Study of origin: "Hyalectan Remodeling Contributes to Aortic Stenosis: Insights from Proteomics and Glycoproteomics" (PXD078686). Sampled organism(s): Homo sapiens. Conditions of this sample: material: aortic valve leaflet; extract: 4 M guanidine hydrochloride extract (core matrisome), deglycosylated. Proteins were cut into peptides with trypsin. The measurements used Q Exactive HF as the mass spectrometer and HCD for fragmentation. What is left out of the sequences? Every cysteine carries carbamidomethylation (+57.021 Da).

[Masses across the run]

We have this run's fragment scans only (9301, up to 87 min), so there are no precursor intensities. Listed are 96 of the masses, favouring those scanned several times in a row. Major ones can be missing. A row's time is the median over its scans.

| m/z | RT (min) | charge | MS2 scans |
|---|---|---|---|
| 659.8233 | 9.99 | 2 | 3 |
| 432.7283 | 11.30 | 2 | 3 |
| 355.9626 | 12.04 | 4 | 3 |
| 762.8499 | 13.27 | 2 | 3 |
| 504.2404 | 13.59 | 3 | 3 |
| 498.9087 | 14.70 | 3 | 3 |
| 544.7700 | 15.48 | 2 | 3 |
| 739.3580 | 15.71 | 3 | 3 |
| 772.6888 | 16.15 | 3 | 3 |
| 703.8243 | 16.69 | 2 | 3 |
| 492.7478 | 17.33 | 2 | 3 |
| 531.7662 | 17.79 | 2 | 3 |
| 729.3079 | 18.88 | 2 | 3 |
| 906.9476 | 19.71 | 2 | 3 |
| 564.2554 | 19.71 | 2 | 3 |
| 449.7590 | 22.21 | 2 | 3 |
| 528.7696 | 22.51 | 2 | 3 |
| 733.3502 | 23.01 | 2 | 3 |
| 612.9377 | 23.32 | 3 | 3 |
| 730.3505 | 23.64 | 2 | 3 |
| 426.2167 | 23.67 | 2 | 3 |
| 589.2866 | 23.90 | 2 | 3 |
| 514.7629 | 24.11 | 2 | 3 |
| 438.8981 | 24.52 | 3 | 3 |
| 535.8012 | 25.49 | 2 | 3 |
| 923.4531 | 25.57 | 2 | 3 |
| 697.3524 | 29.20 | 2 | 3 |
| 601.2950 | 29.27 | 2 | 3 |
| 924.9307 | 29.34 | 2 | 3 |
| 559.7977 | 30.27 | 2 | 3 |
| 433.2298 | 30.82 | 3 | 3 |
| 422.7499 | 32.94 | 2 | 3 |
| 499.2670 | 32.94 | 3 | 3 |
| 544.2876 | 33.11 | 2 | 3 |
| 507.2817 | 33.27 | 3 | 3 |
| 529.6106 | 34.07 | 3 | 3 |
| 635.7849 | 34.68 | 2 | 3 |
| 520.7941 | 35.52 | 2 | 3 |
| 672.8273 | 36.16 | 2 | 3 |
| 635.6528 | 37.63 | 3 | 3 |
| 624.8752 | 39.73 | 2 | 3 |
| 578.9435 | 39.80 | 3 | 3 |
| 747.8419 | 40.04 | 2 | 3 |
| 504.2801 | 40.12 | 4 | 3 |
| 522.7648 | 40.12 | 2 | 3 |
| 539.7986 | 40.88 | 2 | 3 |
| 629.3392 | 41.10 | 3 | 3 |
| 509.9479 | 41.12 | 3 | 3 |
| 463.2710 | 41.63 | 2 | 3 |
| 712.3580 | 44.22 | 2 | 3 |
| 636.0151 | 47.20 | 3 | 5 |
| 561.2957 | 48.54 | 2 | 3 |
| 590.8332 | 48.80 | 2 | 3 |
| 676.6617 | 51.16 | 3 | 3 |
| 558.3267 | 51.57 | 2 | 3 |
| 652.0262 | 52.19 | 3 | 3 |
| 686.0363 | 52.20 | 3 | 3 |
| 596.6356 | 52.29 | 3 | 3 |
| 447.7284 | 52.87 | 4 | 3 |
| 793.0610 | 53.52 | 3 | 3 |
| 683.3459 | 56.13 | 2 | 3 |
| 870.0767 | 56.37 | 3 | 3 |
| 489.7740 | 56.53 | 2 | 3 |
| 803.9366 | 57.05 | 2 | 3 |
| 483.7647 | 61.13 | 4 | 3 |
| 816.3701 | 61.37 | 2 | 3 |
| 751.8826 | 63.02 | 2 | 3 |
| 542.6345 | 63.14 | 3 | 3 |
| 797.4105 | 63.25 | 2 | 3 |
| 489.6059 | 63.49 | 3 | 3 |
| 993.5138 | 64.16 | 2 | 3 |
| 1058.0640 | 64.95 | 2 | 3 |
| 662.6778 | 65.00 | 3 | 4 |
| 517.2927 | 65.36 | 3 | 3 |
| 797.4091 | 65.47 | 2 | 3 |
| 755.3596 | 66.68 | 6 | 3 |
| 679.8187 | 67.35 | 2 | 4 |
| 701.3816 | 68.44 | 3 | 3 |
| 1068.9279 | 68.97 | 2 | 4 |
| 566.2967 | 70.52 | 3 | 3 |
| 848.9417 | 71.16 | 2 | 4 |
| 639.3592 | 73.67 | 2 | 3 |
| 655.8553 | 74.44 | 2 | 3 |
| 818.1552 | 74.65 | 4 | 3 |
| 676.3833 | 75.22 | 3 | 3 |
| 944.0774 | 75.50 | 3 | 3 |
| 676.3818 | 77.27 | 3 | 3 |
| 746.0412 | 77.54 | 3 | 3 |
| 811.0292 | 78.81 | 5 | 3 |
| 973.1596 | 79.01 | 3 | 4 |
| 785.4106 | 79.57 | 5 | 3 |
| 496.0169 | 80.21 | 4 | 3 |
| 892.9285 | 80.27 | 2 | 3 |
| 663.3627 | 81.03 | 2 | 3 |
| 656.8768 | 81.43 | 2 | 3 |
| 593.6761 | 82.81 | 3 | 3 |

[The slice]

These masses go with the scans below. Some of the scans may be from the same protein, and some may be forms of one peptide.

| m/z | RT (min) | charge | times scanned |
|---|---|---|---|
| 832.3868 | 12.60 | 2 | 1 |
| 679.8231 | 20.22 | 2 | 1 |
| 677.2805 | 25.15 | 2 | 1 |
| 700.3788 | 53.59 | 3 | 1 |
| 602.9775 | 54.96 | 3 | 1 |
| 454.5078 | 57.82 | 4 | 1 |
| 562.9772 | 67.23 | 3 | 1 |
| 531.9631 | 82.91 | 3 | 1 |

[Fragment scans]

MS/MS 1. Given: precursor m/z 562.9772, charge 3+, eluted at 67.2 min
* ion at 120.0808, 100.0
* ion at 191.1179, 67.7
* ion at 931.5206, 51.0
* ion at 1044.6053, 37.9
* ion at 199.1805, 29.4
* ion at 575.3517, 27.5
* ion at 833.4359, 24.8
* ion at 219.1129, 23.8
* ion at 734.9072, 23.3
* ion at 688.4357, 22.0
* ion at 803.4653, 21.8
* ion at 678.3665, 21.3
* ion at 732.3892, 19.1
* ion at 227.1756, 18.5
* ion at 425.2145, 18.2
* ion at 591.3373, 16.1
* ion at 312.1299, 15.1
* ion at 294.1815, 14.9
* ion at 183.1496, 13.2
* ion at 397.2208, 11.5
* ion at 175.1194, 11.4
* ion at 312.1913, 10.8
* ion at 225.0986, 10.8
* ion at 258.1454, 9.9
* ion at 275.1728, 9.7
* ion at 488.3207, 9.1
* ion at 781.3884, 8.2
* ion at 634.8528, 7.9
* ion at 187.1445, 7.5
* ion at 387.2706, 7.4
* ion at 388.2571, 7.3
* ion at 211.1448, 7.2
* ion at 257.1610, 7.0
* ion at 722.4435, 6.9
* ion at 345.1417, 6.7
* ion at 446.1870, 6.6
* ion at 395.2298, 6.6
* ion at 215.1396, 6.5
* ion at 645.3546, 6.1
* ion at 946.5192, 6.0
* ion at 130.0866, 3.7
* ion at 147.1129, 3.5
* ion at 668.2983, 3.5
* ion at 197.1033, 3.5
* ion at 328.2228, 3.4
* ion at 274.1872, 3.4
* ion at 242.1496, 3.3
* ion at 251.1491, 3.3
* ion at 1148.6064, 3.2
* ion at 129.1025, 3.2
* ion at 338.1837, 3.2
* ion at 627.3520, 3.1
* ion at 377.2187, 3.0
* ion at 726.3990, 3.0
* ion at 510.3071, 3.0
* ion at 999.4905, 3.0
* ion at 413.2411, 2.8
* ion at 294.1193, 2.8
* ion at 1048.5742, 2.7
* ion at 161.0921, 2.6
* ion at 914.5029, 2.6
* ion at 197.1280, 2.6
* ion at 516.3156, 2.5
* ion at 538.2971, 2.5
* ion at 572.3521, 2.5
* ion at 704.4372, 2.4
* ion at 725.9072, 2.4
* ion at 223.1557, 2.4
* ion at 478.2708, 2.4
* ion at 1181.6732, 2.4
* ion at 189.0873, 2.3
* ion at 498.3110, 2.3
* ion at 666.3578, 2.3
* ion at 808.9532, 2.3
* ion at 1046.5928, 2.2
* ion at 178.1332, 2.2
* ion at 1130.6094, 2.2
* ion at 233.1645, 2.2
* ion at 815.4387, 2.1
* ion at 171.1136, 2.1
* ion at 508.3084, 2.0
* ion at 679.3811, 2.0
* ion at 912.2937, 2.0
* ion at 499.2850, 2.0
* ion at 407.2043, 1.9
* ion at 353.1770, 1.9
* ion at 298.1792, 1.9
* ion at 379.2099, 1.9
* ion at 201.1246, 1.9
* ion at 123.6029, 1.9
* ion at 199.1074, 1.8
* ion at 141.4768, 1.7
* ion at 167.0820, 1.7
Interpreted peaks: y1 +R = 175.1194, y2 +V = 274.1872, y3 +I = 387.2706, y4 +T = 488.3207, y5 +S = 575.3517, y6 +L = 688.4357, y7 +D = 803.4653, y8 +Q = 931.5206, y9 +L = 1044.6053, y10 +H = 1181.6732, y10^2+ = 591.3373, y11^2+ +S = 634.8528, y12^2+ +S = 678.3665, y13^2+ +L = 734.9072, b2 +AF = 219.1129, b9 = 999.4905, y2-17 = 257.1610, y8-17 = 914.5029, y13-18^2+ = 725.9072, y13-17^2+ = 726.3990, a2 = 191.1179, int. ST-28 = 161.0921, int. TI-28 = 187.1445, int. ST = 189.0873, int. SH-28 = 197.1033, int. TI-18 = 197.1280, int. LS = 201.1246, int. TI = 215.1396, int. HL-28 = 223.1557, int. SH = 225.0986, int. LQ = 242.1496, int. HL = 251.1491, int. SSH-18 = 294.1193, int. SSH = 312.1299, int. SHL = 338.1837, int. HLQ = 379.2099, int. LSSH = 425.2145, immonium F = 120.0808
Candidates, best first:
- AFLSSHLQDLSTIVR (confidence 99%)
Source protein: Collagen alpha-1(XV) chain (COL15A1, P39059)
Probable co-eluting peptide: LLTPITTLTSEQIQK/3 at m/z 562.66, with y1 = 147.1129, b2 = 227.1756, y2 = 275.1728, b3 = 328.2228, y3 = 388.2571, y4 = 516.3156, y5 = 645.3546, y6 = 732.3892, y7 = 833.4359, y8 = 946.5192

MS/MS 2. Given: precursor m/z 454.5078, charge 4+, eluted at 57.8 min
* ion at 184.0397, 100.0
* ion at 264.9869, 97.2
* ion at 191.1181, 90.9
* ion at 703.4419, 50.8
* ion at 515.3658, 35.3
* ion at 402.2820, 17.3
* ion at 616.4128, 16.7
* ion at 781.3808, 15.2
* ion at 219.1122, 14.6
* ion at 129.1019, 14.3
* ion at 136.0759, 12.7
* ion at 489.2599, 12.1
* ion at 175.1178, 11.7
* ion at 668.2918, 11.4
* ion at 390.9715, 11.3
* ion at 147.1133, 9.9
Compared with scan 1, the neutral mass is about 128.09 Da heavier. The peaks in common include that scan's b2. Shifted by that mass: scan 1's y2 to 402.2820 (y3 here), y3 to 515.3658 (y4 here), y4 to 616.4128 (y5 here), y5 to 703.4419 (y6 here).
Interpreted peaks: y1 +K = 147.1133, y3 +VR = 402.2820, y4 +I = 515.3658, y5 +T = 616.4128, y6 +S = 703.4419, b2 +AF = 219.1122, y1-18 = 129.1019, a2 = 191.1181
Candidates, best first:
- AFLSSHLQDLSTIVRK (confidence 90%)
Source protein: Collagen alpha-1(XV) chain (COL15A1, P39059)

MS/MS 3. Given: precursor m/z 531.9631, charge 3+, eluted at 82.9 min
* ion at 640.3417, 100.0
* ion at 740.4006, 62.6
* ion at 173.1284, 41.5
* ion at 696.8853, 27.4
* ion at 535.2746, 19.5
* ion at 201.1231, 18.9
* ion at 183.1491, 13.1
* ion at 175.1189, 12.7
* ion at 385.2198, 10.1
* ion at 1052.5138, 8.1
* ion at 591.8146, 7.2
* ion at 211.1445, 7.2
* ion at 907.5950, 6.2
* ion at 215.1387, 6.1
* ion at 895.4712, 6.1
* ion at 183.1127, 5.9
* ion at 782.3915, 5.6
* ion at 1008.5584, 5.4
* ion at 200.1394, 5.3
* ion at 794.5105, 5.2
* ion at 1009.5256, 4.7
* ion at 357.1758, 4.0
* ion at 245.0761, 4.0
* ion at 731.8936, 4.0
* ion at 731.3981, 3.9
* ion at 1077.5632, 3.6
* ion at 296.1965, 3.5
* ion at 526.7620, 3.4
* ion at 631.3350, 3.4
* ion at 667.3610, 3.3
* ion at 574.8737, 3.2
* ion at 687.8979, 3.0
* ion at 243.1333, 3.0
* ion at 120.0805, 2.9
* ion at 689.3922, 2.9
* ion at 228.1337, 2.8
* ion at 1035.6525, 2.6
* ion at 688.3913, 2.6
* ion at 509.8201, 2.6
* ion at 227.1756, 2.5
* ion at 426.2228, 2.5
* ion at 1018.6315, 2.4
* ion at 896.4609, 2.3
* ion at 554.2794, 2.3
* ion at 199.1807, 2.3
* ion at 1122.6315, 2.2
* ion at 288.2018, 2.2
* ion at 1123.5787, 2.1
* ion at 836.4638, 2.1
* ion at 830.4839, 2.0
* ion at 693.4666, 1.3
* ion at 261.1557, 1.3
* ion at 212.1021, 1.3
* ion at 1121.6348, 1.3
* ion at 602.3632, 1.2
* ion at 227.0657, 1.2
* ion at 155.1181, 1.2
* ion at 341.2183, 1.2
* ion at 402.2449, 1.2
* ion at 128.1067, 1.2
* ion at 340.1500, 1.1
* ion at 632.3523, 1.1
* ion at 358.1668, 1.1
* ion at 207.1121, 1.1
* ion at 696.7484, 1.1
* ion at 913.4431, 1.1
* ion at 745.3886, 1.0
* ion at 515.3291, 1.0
Interpreted peaks: y1 +R = 175.1189, y7 = 895.4712, y11^2+ = 696.8853, y12^2+ +S = 740.4006, b2 +LS = 201.1231, y12-18^2+ = 731.3981, y12-17^2+ = 731.8936, b2-18 = 183.1127, a2 = 173.1284, int. VRE = 385.2198, immonium F = 120.0805
Candidates, best first:
- LSEIVREFKTTNR with an M+1 precursor (confidence 40%)
- other (confidence 60%)

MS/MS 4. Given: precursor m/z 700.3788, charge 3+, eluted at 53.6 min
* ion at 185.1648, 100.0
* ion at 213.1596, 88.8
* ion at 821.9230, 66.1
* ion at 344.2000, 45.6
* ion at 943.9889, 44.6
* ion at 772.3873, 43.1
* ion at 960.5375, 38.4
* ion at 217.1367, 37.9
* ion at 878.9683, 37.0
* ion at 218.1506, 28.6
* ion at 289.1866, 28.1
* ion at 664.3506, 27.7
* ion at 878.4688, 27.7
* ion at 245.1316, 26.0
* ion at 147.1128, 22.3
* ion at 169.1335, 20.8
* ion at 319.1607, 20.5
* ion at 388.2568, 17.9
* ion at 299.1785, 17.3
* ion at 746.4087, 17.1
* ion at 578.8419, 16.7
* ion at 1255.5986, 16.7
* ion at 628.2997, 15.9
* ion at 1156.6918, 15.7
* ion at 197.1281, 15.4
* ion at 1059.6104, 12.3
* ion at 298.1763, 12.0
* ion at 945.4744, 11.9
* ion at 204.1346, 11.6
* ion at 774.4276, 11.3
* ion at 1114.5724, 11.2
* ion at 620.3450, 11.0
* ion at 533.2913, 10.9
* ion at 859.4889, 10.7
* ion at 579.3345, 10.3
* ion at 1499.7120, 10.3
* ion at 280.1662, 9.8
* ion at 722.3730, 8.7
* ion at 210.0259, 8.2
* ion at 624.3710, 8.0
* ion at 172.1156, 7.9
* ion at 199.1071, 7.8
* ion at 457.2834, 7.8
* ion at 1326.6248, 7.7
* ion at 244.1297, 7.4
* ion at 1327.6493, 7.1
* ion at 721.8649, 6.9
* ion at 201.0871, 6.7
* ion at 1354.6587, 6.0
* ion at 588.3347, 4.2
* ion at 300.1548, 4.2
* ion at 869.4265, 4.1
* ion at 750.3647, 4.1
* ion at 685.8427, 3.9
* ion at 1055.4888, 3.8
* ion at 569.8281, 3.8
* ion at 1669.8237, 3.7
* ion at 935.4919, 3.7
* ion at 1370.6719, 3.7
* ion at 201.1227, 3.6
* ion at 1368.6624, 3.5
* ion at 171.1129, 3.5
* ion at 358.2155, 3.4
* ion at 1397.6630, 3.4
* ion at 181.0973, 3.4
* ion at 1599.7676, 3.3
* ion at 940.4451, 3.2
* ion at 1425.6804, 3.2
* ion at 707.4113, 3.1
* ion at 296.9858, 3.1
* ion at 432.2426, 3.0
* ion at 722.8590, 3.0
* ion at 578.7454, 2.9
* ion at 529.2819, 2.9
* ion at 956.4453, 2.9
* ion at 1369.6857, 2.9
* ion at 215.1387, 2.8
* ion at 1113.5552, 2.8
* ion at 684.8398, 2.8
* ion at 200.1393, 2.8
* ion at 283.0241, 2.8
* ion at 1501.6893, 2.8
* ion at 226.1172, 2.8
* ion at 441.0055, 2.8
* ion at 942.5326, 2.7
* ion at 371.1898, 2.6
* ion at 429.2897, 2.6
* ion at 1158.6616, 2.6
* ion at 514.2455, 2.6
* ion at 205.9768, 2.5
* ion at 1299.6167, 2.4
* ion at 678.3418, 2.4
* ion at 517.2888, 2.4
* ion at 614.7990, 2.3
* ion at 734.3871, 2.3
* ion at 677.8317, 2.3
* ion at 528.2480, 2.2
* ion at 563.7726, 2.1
Interpreted peaks: y1 +K = 147.1128, y2 +A = 218.1506, y3 +A = 289.1866, y4 +V = 388.2568, y6 +AE = 588.3347, y8 +SV = 774.4276, y11 +PQD = 1114.5724, y13^2+ +GR = 664.3506, y14^2+ +D = 721.8649, y15^2+ +T = 772.3873, y16^2+ +V = 821.9230, y17^2+ +I = 878.4688, y18^2+ +M = 943.9889, b2 +VI = 213.1596, b3 +M = 344.2000, b4 +I = 457.2834, y2-18 = 200.1393, y2-17 = 201.1227, b10-17^2+ = 533.2913, a2 = 185.1648, a4 = 429.2897, int. VA = 171.1129, int. AE = 201.0871, int. IM-28 = 217.1367, int. PQ = 226.1172, int. IM = 245.1316, int. VAE = 300.1548, int. IMI = 358.2155, int. AEVA = 371.1898, y14^2+ isotope = 722.3730, y17^2+ isotope = 878.9683
Candidates, best first:
- VIMIVTDGRPQDSVAEVAAK (confidence 99%)
Source protein: Matrilin-2 (MATN2, O00339)

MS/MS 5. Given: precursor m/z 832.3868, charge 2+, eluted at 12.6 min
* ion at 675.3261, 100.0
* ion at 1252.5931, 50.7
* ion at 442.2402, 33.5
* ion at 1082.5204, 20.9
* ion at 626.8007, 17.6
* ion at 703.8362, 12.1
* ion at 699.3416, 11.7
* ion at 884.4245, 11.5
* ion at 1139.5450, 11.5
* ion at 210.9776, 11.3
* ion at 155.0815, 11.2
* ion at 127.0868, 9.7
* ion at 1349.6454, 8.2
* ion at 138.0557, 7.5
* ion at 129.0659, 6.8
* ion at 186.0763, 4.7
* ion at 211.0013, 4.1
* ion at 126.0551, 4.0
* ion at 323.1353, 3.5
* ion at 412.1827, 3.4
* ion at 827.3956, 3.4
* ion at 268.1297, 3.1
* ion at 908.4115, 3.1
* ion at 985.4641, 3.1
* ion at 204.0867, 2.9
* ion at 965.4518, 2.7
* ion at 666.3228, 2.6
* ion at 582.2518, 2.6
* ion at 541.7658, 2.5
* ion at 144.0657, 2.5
Interpreted peaks: y4 = 442.2402, y7 +AGE = 699.3416, y8 +Q = 827.3956, y9 +G = 884.4245, y10 +T = 985.4641, y11 +P = 1082.5204, y11^2+ = 541.7658, y12 +G = 1139.5450, y13 +P(ox) = 1252.5931, y13^2+ = 626.8007, y14 +P = 1349.6454, y14^2+ = 675.3261, y15^2+ +G = 703.8362, b2 +GA = 129.0659, b5 +EGP = 412.1827, b7 +P(ox)G = 582.2518, y14-18^2+ = 666.3228, int. GP-28 = 127.0868, int. GP = 155.0815, int. GPP(ox) = 268.1297
Candidates, best first:
- GAEGPP(ox)GPTGQAGEP(ox)GPR (confidence 70%)
- other (confidence 30%)
Source protein: Collagen alpha-3(V) chain (COL5A3, P25940), if the peptide is right

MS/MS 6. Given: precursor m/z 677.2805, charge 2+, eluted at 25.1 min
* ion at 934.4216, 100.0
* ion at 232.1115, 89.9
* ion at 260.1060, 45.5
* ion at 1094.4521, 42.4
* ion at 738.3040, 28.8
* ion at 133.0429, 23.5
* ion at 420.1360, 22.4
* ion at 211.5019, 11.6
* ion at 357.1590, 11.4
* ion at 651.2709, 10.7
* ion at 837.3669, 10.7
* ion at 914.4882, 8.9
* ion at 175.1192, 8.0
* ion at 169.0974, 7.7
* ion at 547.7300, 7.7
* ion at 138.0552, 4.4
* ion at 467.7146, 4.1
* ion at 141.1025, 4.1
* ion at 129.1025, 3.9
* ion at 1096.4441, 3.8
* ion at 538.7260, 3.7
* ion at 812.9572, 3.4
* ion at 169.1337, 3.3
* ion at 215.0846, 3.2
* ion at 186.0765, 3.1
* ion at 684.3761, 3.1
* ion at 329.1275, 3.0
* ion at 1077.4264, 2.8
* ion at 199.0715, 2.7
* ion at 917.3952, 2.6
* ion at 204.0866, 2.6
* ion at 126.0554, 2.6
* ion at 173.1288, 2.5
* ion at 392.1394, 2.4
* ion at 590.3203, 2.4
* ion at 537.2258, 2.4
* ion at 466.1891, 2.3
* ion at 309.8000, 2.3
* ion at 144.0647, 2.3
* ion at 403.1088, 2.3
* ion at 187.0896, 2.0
Interpreted peaks: y1 +R = 175.1192, y3 +MC = 466.1891, y4 +A = 537.2258, y5 +N = 651.2709, y6 +S = 738.3040, y7 +V = 837.3669, y8 +P = 934.4216, y8^2+ = 467.7146, y9 +C = 1094.4521, y9^2+ = 547.7300, b2 +CV = 260.1060, b3 +C = 420.1360, y8-17 = 917.3952, y9-17 = 1077.4264, y9-18^2+ = 538.7260, a1 = 133.0429, a2 = 232.1115, a3 = 392.1394, int. VCP = 357.1590
Candidates, best first:
- CVCPVSNAMCR (confidence 99%)
Source protein: EGF-containing fibulin-like extracellular matrix protein 1 (EFEMP1, Q12805)

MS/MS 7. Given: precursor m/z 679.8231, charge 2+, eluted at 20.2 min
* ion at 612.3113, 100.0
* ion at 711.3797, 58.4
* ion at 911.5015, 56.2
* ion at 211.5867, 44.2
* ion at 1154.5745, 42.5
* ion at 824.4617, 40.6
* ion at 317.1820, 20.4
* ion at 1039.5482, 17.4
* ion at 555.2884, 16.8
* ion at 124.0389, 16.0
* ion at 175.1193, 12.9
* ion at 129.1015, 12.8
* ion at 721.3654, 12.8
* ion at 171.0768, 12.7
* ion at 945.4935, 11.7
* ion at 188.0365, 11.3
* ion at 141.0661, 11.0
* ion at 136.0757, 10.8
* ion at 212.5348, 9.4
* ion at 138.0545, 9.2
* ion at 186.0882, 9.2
Interpreted peaks: y1 +R = 175.1193, y5 = 555.2884, y6 +G = 612.3113, y7 +V = 711.3797, y8 +I = 824.4617, y9 +S = 911.5015, y11 +GA = 1039.5482, y12 +D = 1154.5745, b2-64 = 141.0661, int. GP(ox) = 171.0768
Candidates, best first:
- GM(ox)DGASIVGP(ox)P(ox)GPR (confidence 35%)
- GM(ox)DGASIVGPP(ox)GP(ox)R (confidence 35%)
- other (confidence 30%)
Source protein: Collagen alpha-1(XV) chain (COL15A1, P39059), if the peptide is right

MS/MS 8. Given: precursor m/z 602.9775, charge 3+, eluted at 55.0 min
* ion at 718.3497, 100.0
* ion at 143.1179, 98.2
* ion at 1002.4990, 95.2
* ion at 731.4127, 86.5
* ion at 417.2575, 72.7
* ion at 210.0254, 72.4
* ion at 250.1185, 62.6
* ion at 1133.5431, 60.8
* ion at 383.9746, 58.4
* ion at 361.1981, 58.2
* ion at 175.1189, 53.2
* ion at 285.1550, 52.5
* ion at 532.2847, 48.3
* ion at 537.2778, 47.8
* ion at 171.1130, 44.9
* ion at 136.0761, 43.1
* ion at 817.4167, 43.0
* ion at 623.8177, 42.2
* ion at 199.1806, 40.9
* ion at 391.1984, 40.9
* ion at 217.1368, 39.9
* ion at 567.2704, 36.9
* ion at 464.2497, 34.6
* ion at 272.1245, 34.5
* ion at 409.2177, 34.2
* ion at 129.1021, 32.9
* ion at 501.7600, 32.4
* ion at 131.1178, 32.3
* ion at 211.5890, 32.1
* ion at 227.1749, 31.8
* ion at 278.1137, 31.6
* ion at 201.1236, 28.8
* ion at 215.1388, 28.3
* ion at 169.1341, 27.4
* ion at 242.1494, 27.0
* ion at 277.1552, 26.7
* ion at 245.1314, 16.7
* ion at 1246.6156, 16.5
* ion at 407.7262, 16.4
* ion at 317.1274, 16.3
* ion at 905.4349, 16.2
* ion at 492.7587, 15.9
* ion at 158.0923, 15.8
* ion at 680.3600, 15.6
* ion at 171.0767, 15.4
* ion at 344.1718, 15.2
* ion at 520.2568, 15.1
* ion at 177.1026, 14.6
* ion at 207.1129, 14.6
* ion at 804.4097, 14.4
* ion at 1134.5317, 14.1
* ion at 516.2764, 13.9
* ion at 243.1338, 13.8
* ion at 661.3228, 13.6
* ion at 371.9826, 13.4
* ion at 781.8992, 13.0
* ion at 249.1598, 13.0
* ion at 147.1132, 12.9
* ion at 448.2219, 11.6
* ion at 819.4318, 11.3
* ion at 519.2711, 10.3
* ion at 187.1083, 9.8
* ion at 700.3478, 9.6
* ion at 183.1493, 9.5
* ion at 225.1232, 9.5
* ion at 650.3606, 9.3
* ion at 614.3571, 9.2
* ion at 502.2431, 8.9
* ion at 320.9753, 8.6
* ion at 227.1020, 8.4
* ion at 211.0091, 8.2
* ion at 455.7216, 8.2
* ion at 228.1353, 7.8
Interpreted peaks: y1 +K = 147.1132, y4 +GRG = 417.2575, y5 +D = 532.2847, y6 +E = 661.3228, y7 +G = 718.3497, y8 +V = 817.4167, y8^2+ = 409.2177, y10 +GQ = 1002.4990, y10^2+ = 501.7600, y11 +M = 1133.5431, y11^2+ = 567.2704, y12 +I = 1246.6156, y12^2+ = 623.8177, y13^2+ +I = 680.3600, b2 +GL = 171.1130, b3 +N = 285.1550, b4 +Y = 448.2219, y1-18 = 129.1021, y2-17 = 187.1083, y7-18 = 700.3478, a2 = 143.1179, int. II-28 = 199.1806, int. IM-28 = 217.1368, int. II = 227.1749, int. LN = 228.1353, int. IM = 245.1314, int. YI-28 = 249.1598, int. NY-28 = 250.1185, int. YI = 277.1552, int. NY = 278.1137, int. MGQ = 317.1274, int. LNY = 391.1984, immonium Y = 136.0761
Candidates, best first:
- GLNYIIMGQVGEDGRGK (confidence 99%)
Source protein: Procollagen C-endopeptidase enhancer 2 (PCOLCE2, Q9UKZ9)

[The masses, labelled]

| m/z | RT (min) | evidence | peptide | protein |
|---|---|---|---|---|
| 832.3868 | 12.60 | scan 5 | GAEGPP(ox)GPTGQAGEP(ox)GPR (uncertain) | COL5A3, if the peptide is right |
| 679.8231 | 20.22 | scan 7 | GM(ox)DGASIVGP(ox)P(ox)GPR (only a guess) | COL15A1, if the peptide is right |
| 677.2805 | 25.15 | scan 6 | CVCPVSNAMCR | EFEMP1 |
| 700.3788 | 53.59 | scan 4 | VIMIVTDGRPQDSVAEVAAK | MATN2 |
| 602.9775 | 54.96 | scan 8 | GLNYIIMGQVGEDGRGK | PCOLCE2 |
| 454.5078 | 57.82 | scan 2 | AFLSSHLQDLSTIVRK | COL15A1 |
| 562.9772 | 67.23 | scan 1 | AFLSSHLQDLSTIVR | COL15A1 |
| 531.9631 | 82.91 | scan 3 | LSEIVREFKTTNR with an M+1 precursor (only a guess) | - |

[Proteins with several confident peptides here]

- Scans 1 and 2: 2 peptides of Collagen alpha-1(XV) chain (COL15A1, P39059). These scans cover residues 1252-1267 of its 1388 residues. Scan 7 may belong here too.